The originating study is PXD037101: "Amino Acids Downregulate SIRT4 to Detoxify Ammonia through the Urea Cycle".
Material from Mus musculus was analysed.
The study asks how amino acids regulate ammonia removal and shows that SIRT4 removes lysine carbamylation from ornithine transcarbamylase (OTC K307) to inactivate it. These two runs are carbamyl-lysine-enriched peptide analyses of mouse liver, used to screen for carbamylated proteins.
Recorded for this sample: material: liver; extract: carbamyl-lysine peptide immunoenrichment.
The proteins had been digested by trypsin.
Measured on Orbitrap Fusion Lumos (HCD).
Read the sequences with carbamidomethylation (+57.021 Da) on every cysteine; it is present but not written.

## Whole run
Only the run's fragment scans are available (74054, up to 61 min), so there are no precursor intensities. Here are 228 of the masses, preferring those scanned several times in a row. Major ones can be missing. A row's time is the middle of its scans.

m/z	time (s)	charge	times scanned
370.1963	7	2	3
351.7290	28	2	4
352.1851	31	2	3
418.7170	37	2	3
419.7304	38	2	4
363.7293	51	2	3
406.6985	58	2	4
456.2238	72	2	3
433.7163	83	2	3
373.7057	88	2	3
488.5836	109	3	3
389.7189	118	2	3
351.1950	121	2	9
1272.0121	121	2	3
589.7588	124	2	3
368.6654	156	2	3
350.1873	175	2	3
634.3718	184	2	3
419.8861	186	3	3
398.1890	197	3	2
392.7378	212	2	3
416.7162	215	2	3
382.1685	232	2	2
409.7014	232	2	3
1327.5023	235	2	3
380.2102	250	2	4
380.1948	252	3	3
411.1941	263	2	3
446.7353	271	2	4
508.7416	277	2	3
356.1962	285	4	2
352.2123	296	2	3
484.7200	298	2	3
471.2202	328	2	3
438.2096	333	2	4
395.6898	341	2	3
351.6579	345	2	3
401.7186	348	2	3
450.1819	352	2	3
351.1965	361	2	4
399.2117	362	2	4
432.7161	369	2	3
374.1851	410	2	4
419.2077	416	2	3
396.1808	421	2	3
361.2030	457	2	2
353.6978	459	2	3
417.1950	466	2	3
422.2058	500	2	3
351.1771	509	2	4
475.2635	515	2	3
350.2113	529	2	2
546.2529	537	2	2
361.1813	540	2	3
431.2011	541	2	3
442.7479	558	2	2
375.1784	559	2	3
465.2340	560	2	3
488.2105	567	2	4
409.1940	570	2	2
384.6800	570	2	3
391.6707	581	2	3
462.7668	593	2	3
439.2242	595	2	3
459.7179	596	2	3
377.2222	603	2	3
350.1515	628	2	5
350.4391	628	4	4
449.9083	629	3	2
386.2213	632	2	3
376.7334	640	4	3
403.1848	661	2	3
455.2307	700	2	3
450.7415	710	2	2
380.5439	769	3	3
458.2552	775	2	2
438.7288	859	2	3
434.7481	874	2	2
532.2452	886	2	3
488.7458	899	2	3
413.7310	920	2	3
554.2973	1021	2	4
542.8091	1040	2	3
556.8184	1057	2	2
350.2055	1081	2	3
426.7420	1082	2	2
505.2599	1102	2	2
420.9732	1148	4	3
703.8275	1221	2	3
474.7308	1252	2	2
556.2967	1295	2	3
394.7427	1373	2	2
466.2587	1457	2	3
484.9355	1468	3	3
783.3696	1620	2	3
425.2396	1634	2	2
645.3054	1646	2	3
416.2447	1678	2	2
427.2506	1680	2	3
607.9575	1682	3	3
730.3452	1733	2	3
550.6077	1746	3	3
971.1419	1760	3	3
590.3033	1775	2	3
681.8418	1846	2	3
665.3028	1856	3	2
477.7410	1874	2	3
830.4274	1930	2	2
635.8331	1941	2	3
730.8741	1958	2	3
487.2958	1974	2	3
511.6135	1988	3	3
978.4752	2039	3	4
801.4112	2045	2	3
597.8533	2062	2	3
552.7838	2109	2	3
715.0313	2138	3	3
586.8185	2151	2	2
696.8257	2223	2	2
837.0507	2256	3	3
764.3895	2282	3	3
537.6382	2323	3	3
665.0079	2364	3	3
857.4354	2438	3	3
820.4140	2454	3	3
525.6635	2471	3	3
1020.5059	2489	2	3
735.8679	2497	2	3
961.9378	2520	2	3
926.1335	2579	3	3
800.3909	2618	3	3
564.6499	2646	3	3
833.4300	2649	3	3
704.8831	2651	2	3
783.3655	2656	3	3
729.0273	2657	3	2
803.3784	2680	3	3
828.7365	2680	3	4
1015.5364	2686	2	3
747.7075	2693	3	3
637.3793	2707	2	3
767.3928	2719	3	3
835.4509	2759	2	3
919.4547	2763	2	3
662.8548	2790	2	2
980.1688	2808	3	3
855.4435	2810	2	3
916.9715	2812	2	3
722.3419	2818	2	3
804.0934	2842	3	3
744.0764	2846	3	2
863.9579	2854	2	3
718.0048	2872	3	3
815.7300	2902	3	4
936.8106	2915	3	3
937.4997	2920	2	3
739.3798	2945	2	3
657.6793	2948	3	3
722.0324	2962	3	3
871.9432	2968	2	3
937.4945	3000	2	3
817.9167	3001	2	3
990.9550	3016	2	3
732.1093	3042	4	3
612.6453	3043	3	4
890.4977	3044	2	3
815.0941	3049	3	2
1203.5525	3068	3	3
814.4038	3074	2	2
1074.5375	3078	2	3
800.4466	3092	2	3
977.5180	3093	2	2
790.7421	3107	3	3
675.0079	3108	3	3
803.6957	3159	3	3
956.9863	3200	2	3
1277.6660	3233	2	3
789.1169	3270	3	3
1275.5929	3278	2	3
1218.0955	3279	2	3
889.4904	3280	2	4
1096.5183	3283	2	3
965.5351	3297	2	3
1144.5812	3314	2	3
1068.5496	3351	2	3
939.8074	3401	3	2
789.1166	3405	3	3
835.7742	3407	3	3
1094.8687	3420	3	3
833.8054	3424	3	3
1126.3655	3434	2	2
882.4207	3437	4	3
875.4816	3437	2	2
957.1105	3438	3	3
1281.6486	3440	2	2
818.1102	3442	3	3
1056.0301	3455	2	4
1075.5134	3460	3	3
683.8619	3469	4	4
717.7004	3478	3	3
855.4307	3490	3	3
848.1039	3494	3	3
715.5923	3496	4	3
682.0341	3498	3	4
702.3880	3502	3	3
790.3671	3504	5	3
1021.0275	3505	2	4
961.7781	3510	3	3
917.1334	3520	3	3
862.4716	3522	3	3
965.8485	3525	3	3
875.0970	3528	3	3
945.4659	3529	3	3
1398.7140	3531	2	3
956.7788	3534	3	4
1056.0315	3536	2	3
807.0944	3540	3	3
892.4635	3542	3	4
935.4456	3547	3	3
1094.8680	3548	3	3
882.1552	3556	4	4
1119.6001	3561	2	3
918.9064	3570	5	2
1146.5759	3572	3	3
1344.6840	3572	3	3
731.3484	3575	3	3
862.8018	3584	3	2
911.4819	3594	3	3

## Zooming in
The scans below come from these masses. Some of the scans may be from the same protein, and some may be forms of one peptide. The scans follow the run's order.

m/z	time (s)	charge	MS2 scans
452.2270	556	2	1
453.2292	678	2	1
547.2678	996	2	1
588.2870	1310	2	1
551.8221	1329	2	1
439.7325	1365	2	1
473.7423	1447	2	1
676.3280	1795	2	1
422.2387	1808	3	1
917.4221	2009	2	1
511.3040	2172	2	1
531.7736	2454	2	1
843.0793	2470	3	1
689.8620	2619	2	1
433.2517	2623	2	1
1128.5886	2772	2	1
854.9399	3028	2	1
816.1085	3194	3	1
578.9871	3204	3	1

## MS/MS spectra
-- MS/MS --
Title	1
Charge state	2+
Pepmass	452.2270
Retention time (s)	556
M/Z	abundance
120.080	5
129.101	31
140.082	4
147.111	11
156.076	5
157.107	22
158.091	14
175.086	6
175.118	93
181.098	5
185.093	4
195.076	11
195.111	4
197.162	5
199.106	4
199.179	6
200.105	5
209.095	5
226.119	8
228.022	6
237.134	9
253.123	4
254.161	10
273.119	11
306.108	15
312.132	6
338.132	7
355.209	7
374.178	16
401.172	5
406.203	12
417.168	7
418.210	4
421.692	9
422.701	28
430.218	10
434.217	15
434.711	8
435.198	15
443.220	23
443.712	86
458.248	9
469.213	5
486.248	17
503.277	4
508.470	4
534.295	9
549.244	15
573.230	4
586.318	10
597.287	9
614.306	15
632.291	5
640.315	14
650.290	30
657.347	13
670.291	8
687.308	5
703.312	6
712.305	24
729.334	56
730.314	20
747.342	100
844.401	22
Proposed peptide: RPTMQDR
Estimated confidence: very strong
Matched peaks: 157.107 y1-H2O, 158.091 y1-NH3, 175.118 y1, 181.098 internal PT-H2O, 199.106 internal PT, 237.134 b2-NH3, 254.161 b2, 273.119 y2-NH3, 355.209 b3, 374.178 y6²⁺, 401.172 y3-NH3, 443.220 precursor-H2O²⁺, 443.712 precursor-NH3²⁺, 486.248 b4, 549.244 y4, 573.230 internal PTMQD, 597.287 b5-NH3, 614.306 b5, 650.290 y5, 712.305 b6-NH3, 729.334 b6, 730.314 y6-NH3, 747.342 y6

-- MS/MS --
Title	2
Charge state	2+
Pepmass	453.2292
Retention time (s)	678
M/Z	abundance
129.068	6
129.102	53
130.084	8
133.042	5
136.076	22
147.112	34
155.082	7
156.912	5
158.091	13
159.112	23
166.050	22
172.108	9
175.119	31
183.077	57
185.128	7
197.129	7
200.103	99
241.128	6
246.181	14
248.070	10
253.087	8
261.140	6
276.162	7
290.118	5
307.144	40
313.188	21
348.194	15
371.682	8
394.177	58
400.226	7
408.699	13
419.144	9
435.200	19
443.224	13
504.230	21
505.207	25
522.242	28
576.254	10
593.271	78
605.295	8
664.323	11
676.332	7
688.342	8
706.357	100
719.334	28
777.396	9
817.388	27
Proposed peptide: AQLAQSCK
Estimated confidence: very strong
Matched peaks: 129.102 y1-H2O, 130.084 y1-NH3, 133.042 imm. C(cam), 147.112 y1, 172.108 a2, 183.077 b2-NH3, 185.128 internal LA, 200.103 b2, 248.070 internal SC, 290.118 y2-NH3, 307.144 y2, 313.188 b3, 394.177 y3, 504.230 y4-H2O, 505.207 y4-NH3, 522.242 y4, 593.271 y5, 688.342 y6-H2O, 706.357 y6, 817.388 y7-NH3

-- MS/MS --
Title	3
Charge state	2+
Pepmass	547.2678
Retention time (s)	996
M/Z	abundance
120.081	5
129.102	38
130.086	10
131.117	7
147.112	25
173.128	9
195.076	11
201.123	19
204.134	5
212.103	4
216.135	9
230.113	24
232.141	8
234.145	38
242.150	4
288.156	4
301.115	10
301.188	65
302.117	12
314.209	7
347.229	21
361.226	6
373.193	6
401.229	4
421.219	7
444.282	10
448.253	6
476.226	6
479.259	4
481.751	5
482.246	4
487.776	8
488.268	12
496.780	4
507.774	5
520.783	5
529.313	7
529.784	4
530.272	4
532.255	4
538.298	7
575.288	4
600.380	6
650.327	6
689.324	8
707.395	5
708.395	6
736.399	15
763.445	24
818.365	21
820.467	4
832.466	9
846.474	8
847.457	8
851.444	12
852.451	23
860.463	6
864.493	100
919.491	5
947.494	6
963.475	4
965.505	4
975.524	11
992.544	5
Proposed peptide: no confident match

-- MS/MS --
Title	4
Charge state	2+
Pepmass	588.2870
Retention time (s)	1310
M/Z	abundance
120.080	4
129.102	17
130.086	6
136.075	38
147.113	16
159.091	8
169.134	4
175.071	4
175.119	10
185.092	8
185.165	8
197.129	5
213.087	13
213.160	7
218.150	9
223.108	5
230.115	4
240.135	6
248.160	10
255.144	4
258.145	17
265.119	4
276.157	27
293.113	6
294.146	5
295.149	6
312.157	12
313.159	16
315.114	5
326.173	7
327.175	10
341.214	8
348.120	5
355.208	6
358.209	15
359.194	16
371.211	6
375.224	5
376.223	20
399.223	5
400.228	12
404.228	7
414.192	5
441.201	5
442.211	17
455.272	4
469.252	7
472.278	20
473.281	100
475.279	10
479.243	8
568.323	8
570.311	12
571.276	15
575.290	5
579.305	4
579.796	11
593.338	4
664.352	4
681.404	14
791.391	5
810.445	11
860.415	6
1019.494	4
Proposed peptide: DSYELVNHAK
Estimated confidence: very strong
Matched peaks: 129.102 y1-H2O, 130.086 y1-NH3, 136.075 imm. Y, 147.113 y1, 175.071 a2, 218.150 y2, 348.120 b3-H2O, 355.208 y3, 469.252 y4, 568.323 y5, 681.404 y6, 810.445 y7

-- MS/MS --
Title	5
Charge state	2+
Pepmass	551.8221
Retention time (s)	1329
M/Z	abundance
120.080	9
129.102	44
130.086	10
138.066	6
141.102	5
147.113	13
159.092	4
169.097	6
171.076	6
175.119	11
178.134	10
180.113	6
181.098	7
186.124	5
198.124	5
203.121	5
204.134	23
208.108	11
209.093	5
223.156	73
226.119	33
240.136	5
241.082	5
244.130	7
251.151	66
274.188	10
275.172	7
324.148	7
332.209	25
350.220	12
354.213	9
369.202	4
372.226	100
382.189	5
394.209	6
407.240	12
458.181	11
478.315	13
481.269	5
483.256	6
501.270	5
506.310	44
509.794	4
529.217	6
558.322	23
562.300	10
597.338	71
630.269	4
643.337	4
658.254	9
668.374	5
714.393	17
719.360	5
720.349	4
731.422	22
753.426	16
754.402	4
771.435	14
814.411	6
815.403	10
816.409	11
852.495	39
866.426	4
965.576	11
Proposed peptide: HLVGVPQPAGK
Estimated confidence: very strong
Matched peaks: 129.102 y1-H2O, 130.086 y1-NH3, 141.102 internal PA-CO, 147.113 y1, 169.097 internal PA, 186.124 y2-H2O, 198.124 internal PQ-CO, 204.134 y2, 223.156 a2, 226.119 internal PQ, 251.151 b2, 275.172 y3, 332.209 b3-H2O, 350.220 b3, 354.213 y4-H2O, 372.226 y4, 394.209 internal PQPA, 407.240 b4, 478.315 a5, 483.256 y5-NH3, 506.310 b5, 597.338 y6, 714.393 b7-NH3, 731.422 b7, 753.426 y8, 852.495 y9, 965.576 y10

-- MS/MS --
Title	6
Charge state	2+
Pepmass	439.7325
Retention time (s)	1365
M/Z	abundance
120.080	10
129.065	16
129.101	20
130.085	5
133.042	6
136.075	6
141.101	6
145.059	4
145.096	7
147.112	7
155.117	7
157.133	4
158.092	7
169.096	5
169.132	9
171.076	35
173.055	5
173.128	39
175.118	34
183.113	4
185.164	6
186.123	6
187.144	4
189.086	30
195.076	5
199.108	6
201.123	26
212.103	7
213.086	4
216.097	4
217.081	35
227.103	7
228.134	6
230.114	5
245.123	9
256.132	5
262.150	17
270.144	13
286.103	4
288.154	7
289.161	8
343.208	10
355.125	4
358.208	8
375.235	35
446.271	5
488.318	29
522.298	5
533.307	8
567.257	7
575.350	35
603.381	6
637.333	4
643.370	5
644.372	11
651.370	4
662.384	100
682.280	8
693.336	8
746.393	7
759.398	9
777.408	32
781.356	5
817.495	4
Proposed peptide: TDSSLLSR
Estimated confidence: very strong
Matched peaks: 158.092 y1-NH3, 173.128 internal SL-CO, 175.118 y1, 183.113 internal SL-H2O, 189.086 a2, 201.123 internal SL, 217.081 b2, 245.123 y2-NH3, 262.150 y2, 270.144 internal SSL-H2O, 286.103 b3-H2O, 288.154 internal SSL, 358.208 y3-NH3, 375.235 y3, 488.318 y4, 575.350 y5, 644.372 y6-H2O, 662.384 y6, 759.398 y7-H2O, 777.408 y7

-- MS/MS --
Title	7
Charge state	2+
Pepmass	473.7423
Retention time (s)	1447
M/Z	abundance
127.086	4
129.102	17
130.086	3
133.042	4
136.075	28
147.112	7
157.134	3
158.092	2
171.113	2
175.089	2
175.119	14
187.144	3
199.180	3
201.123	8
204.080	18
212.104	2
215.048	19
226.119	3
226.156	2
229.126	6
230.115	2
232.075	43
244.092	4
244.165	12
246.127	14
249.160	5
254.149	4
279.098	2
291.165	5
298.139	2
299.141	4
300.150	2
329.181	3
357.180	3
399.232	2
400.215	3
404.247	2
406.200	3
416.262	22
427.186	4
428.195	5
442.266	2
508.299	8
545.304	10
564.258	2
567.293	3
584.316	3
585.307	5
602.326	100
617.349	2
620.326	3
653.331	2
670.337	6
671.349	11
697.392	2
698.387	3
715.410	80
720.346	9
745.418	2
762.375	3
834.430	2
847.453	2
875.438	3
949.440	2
Proposed peptide: ACIGEGLAR
Estimated confidence: very strong
Matched peaks: 133.042 imm. C(cam), 158.092 y1-NH3, 171.113 internal IG, 175.119 y1, 204.080 a2, 232.075 b2, 244.092 internal GEG, 357.180 internal IGEG, 399.232 y4-NH3, 416.262 y4, 545.304 y5, 584.316 y6-H2O, 602.326 y6, 698.387 y7-NH3, 715.410 y7, 875.438 y8

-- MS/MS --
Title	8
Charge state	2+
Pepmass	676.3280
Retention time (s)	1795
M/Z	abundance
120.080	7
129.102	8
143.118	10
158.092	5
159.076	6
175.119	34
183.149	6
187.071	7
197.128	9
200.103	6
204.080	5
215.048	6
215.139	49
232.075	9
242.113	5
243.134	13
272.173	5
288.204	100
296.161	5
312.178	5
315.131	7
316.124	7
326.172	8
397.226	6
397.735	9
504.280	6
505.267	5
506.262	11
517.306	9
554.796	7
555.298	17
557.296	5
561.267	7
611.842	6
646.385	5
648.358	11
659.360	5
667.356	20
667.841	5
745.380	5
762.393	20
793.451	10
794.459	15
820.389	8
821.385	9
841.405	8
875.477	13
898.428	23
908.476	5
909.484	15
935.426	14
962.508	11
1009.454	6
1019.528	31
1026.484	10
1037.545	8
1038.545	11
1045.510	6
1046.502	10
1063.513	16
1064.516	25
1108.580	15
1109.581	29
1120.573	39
Proposed peptide: ACTGSLNMTLQR
Estimated confidence: very strong
Matched peaks: 158.092 y1-NH3, 175.119 y1, 204.080 a2, 232.075 b2, 517.306 y4, 762.393 y6, 875.477 y7, 962.508 y8, 1019.528 y9, 1120.573 y10

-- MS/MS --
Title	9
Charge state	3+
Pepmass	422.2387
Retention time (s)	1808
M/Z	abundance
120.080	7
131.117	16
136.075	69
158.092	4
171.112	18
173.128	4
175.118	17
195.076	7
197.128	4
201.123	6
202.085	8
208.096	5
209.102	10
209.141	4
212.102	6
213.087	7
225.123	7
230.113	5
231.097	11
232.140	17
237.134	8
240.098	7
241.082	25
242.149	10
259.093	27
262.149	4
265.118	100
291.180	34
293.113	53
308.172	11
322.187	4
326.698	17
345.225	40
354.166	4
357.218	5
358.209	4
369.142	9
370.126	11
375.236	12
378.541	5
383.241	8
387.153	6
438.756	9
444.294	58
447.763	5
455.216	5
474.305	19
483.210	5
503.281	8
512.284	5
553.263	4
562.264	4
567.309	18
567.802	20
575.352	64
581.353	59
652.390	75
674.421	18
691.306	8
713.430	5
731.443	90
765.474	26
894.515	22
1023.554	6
Proposed peptide: IQEEIAHVIGR
Estimated confidence: very strong
Matched peaks: 158.092 y1-NH3, 171.112 internal IG, 175.118 y1, 209.102 internal AH, 209.141 internal HV-CO, 225.123 b2-NH3, 231.097 internal EE-CO, 232.140 y2, 237.134 internal HV, 241.082 internal EE-H2O, 242.149 b2, 259.093 internal EE, 291.180 y5²⁺, 308.172 internal AHV, 322.187 internal IAH, 326.698 y6²⁺, 345.225 y3, 354.166 b3-NH3, 369.142 internal QEE-H2O, 383.241 y7²⁺, 387.153 internal QEE, 438.756 y8-H2O²⁺, 444.294 y4, 447.763 y8²⁺, 483.210 b4-NH3, 503.281 y9-H2O²⁺, 512.284 y9²⁺, 567.309 y10-H2O²⁺, 567.802 y10-NH3²⁺, 581.353 y5, 652.390 y6, 765.474 y7, 894.515 y8, 1023.554 y9

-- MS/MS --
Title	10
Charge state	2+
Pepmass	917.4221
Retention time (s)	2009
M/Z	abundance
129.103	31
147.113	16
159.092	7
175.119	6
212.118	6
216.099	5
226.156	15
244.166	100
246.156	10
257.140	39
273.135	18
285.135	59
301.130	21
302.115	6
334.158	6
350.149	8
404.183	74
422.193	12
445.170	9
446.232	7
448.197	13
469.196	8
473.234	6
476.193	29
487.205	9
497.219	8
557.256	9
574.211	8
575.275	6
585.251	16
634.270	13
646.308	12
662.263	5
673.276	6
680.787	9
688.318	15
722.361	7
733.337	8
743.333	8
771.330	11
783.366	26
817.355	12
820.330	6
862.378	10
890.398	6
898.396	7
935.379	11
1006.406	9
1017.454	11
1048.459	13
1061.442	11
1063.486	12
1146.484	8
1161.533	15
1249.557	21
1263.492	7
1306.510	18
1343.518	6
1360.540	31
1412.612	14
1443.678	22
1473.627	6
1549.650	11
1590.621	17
Proposed peptide: HFHYWFVESQNDPK
Estimated confidence: very strong
Matched peaks: 129.103 y1-H2O, 147.113 y1, 159.092 imm. W, 244.166 y2, 257.140 a2, 273.135 internal HY-CO, 285.135 b2, 301.130 internal HY, 350.149 internal YW, 404.183 b3-H2O, 422.193 b3, 448.197 internal FHY, 473.234 y4, 487.205 internal HYW, 557.256 a4, 585.251 b4, 634.270 internal FHYW, 688.318 y6, 743.333 a5, 771.330 b5, 817.355 y7, 1017.454 b7, 1063.486 y9, 1146.484 b8, 1249.557 y10, 1412.612 y11

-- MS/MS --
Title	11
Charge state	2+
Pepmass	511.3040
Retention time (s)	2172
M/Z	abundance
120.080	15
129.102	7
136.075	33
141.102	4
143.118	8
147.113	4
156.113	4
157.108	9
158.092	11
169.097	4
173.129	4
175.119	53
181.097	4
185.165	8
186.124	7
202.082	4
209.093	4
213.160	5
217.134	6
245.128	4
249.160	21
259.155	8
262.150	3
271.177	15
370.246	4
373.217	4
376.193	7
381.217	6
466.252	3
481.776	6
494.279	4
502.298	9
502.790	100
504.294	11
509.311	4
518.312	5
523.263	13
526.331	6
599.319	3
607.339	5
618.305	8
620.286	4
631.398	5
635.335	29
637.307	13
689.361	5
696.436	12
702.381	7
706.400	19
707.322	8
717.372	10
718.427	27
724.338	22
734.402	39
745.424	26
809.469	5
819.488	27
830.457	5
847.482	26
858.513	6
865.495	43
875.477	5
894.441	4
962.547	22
Proposed peptide: RFSLMVLR
Estimated confidence: very strong
Matched peaks: 120.080 imm. F, 157.108 y1-H2O, 158.092 y1-NH3, 175.119 y1, 185.165 internal VL-CO, 213.160 internal VL, 271.177 y2-NH3, 370.246 y3-NH3, 502.298 precursor-H2O²⁺, 502.790 precursor-NH3²⁺, 504.294 b4, 518.312 y4, 607.339 a5, 618.305 b5-NH3, 631.398 y5, 635.335 b5, 717.372 b6-NH3, 718.427 y6, 734.402 b6, 819.488 a7, 830.457 b7-NH3, 847.482 b7, 865.495 y7

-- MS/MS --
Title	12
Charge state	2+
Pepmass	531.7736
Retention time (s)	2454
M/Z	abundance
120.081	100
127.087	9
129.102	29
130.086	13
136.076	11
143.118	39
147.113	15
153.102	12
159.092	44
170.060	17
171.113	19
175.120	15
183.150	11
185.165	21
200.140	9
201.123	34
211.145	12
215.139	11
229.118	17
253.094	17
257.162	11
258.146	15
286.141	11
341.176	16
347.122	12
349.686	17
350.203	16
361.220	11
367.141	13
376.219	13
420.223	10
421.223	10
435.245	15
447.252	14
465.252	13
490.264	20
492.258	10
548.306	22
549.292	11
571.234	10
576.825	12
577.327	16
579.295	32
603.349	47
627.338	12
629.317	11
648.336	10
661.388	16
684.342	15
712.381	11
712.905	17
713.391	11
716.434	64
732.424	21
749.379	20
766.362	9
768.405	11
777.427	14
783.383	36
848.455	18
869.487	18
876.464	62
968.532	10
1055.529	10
Proposed peptide: WCILESVR
Estimated confidence: very strong
Matched peaks: 159.092 imm. W, 175.120 y1, 257.162 y2-NH3, 347.122 b2, 350.203 y6-NH3²⁺, 361.220 y3, 490.264 y4, 603.349 y5, 716.434 y6, 876.464 y7

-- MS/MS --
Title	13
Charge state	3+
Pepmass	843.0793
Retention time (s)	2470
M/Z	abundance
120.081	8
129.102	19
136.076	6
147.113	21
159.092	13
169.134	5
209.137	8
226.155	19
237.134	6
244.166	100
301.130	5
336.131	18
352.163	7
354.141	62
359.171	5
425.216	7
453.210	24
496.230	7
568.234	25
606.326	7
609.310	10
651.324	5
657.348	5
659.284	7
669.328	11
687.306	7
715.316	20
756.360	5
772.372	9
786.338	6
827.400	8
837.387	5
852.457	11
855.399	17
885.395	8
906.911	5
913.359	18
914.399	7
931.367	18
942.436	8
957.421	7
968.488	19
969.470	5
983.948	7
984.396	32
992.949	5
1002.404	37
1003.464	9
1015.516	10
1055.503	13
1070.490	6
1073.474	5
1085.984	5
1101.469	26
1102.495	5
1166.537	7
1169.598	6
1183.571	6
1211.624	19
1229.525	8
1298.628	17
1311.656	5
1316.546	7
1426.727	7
Proposed peptide: SEHVDFESAVQSPVYHTAWIPK
Estimated confidence: very strong
Matched peaks: 120.081 imm. F, 129.102 y1-H2O, 136.076 imm. Y, 147.113 y1, 159.092 imm. W, 209.137 internal HV-CO, 237.134 internal HV, 244.166 y2, 336.131 b3-H2O, 354.141 b3, 453.210 b4, 568.234 b5, 606.326 y10²⁺, 669.328 internal PVYHTA, 687.306 a6, 715.316 b6, 837.387 precursor-NH3³⁺, 852.457 y7, 906.911 b16²⁺, 913.359 b8-H2O, 931.367 b8, 957.421 b17²⁺, 983.948 b18-H2O²⁺, 984.396 b9-H2O, 992.949 b18²⁺, 1002.404 b9, 1015.516 y8, 1073.474 a10, 1085.984 b19²⁺, 1101.469 b10, 1211.624 y10, 1229.525 b11, 1316.546 b12, 1426.727 y12

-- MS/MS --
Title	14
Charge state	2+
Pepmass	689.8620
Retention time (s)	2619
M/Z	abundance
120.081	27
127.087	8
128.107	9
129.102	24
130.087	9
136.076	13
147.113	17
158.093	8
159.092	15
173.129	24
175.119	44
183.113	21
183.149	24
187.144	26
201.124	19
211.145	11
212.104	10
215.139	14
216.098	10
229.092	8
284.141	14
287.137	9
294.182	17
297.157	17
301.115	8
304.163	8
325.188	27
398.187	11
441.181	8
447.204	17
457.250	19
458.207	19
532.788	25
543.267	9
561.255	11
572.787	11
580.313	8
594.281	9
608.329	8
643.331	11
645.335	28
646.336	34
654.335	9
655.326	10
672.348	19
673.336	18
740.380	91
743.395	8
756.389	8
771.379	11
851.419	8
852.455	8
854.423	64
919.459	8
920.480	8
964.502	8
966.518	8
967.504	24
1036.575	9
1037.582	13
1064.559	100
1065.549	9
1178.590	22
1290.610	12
Proposed peptide: VTNPINPWYFK
Estimated confidence: very strong
Matched peaks: 120.081 imm. F, 129.102 y1-H2O, 130.087 y1-NH3, 136.076 imm. Y, 147.113 y1, 159.092 imm. W, 173.129 a2, 183.113 b2-H2O, 183.149 internal PI-CO, 201.124 b2, 211.145 internal PI, 212.104 internal NP, 216.098 internal TN, 284.141 internal PW, 294.182 y2, 297.157 b3-H2O, 325.188 internal NPI, 398.187 internal NPW, 447.204 internal PWY, 457.250 y3, 532.788 y8²⁺, 643.331 y4, 740.380 y5, 854.423 y6, 967.504 y7, 1064.559 y8, 1178.590 y9

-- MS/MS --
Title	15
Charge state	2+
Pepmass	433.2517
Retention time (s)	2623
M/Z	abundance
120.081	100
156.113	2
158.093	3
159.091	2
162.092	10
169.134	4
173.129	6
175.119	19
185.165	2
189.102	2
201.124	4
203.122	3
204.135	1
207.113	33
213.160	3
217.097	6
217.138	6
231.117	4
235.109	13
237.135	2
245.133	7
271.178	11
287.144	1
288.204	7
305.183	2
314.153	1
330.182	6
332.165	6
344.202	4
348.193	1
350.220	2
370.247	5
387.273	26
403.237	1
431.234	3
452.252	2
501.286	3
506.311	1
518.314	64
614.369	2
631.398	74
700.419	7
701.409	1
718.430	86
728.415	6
Compared with scan 11, this peptide measures about 156.10 Da lighter. Shared peaks include scan 11's y1, y4, y5 and y6. Moved by the same mass: that scan's b4 to 348.193 (b3 here).
Proposed peptide: FSLMVLR
Estimated confidence: very strong
Matched peaks: 120.081 imm. F, 158.093 y1-NH3, 173.129 internal SL-CO, 175.119 y1, 185.165 internal VL-CO, 201.124 internal SL, 203.122 internal MV-CO, 207.113 a2, 213.160 internal VL, 217.097 b2-H2O, 217.138 internal LM-CO, 231.117 internal MV, 235.109 b2, 245.133 internal LM, 271.178 y2-NH3, 288.204 y2, 314.153 internal SLM-H2O, 330.182 b3-H2O, 332.165 internal SLM, 344.202 internal LMV, 348.193 b3, 370.247 y3-NH3, 387.273 y3, 431.234 internal SLMV, 501.286 y4-NH3, 518.314 y4, 614.369 y5-NH3, 631.398 y5, 700.419 y6-H2O, 701.409 y6-NH3, 718.430 y6

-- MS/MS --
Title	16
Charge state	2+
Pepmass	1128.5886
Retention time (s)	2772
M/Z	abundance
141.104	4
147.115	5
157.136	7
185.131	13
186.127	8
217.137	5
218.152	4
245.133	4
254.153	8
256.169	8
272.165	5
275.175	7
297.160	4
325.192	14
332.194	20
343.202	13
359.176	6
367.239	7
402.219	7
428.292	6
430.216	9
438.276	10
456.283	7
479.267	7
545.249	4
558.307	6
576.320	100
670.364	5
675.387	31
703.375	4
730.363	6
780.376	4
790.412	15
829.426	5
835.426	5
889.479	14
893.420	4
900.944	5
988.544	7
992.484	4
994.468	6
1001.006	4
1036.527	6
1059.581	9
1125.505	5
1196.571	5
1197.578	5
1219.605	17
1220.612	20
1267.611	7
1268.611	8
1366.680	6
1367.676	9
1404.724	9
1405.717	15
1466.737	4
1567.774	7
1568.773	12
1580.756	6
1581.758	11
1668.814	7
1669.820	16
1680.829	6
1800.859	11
Proposed peptide: unassigned

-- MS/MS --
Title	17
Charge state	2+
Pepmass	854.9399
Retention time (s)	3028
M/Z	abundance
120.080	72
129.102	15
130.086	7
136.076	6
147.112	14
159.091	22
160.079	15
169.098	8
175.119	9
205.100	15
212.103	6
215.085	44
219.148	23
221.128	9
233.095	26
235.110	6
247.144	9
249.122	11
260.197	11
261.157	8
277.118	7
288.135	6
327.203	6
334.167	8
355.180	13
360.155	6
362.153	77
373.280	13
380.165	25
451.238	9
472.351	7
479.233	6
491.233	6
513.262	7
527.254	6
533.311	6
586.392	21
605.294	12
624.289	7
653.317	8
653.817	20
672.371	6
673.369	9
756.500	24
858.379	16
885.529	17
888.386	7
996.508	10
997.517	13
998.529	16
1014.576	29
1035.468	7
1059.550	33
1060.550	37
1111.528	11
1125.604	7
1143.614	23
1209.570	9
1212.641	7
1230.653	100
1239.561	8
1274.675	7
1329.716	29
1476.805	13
Proposed peptide: MTFVSEEEGINVLLK
Estimated confidence: strong
Matched peaks: 120.080 imm. F, 129.102 y1-H2O, 130.086 y1-NH3, 147.112 y1, 205.100 a2, 215.085 b2-H2O, 219.148 internal FV-CO, 221.128 internal TF-CO, 233.095 b2, 247.144 internal FV, 249.122 internal TF, 260.197 y2, 327.203 internal INV, 362.153 b3-H2O, 373.280 y3, 380.165 b3, 451.238 a4, 472.351 y4, 479.233 b4, 586.392 y5, 756.500 y7, 885.529 y8, 1014.576 y9, 1125.604 y10-H2O, 1143.614 y10, 1212.641 y11-H2O, 1230.653 y11, 1329.716 y12, 1476.805 y13

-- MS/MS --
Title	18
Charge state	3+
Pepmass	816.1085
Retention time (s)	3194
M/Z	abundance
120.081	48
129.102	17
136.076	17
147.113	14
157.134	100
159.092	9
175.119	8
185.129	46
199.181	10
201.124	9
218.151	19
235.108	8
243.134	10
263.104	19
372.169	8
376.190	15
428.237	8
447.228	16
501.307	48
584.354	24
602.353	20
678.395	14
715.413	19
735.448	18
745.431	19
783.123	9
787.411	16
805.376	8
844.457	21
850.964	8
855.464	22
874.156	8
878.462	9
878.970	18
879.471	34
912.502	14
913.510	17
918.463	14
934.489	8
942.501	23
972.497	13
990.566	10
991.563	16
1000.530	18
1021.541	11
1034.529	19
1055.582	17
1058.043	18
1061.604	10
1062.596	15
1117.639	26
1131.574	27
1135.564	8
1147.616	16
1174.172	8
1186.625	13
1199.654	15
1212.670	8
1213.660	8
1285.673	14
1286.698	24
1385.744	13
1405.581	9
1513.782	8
Proposed peptide: ILNHTVPSGDLLMLSPFWLHR
Estimated confidence: strong
Matched peaks: 120.081 imm. F, 159.092 imm. W, 175.119 y1, 199.181 a2, 428.237 y6²⁺, 678.395 b6, 855.464 y6, 934.489 y16²⁺, 942.501 y7, 1034.529 b10, 1055.582 y8, 1147.616 b11, 1186.625 y9
Looks chimeric with: AIFDLEGWQVSHAFQITPSVAK/3 at m/z 815.42, with 147.113 y1, 185.129 b2, 218.151 y2, 447.228 b4, 501.307 y5, 602.353 y6, 990.566 y9, 1061.604 y10

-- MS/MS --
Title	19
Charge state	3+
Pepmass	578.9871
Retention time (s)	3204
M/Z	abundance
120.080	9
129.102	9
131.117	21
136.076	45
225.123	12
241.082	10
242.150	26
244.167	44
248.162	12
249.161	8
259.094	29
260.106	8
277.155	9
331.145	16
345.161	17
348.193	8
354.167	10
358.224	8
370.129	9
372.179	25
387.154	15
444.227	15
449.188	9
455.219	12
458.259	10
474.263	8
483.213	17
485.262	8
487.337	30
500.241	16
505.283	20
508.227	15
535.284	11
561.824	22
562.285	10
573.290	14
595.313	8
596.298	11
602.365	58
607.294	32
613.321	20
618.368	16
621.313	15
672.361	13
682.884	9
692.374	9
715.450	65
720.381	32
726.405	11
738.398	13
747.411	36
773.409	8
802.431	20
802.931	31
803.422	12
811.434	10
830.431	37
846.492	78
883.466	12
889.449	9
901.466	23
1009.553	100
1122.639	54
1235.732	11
Proposed peptide: IQEEILYMLDALRK
Estimated confidence: very strong
Matched peaks: 129.102 y1-H2O, 136.076 imm. Y, 225.123 b2-NH3, 241.082 internal EE-H2O, 242.150 b2, 249.161 internal LY-CO, 259.094 internal EE, 277.155 internal LY, 354.167 b3-NH3, 358.224 y6²⁺, 372.179 internal EEI, 387.154 internal QEE, 483.213 b4-NH3, 485.262 internal EEIL, 487.337 y4, 500.241 b4, 505.283 y8²⁺, 561.824 y9²⁺, 595.313 b5-H2O, 596.298 b5-NH3, 602.365 y5, 613.321 b5, 618.368 y10²⁺, 682.884 y11²⁺, 715.450 y6, 726.405 b6, 738.398 y12-H2O²⁺, 747.411 y12²⁺, 802.431 y13-H2O²⁺, 802.931 y13-NH3²⁺, 811.434 y13²⁺, 846.492 y7, 1009.553 y8, 1122.639 y9, 1235.732 y10

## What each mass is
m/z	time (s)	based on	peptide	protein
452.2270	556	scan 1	RPTMQDR	Cyp2c70
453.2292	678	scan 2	AQLAQSCK	Nags
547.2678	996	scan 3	not assigned	-
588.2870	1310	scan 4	DSYELVNHAK	Nags
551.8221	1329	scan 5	HLVGVPQPAGK	Cyp39a1
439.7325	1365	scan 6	TDSSLLSR	Cyp2c70
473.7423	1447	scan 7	ACIGEGLAR	Cyp2c70
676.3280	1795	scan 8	ACTGSLNMTLQR	Pdlim5
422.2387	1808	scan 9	IQEEIAHVIGR	Cyp2c70
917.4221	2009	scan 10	HFHYWFVESQNDPK	Ctsa
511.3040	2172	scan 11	RFSLMVLR	Cyp2c70
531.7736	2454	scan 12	WCILESVR	Cyp39a1
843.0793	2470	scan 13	SEHVDFESAVQSPVYHTAWIPK	Cyp39a1
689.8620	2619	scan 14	VTNPINPWYFK	Nags
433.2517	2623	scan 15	FSLMVLR	Cyp2c70
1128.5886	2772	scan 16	not assigned	-
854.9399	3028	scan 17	MTFVSEEEGINVLLK	Cyp39a1
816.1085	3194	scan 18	ILNHTVPSGDLLMLSPFWLHR	Cyp39a1
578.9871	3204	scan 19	IQEEILYMLDALRK	Cyp2c70

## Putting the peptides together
- Scans 1, 6, 7, 9, 11, 15 and 19: 7 peptides of Cytochrome P450 2C70 (Cyp2c70, Q91W64). These scans cover residues 98-105, 125-132, 145-158, 322-332, 335-341 and 433-441 of its 489 residues.
- Scans 2, 4 and 14: 3 peptides of N-acetylglutamate synthase, mitochondrial (Nags, Q8R4H7). These scans cover residues 187-194, 470-480 and 503-512 of its 527 residues.
- Scans 5, 12, 13, 17 and 18: 5 peptides of 24-hydroxycholesterol 7-alpha-hydroxylase (Cyp39a1, Q9JKJ9). These scans cover residues 76-112, 331-338, 355-375 and 451-461 of its 470 residues.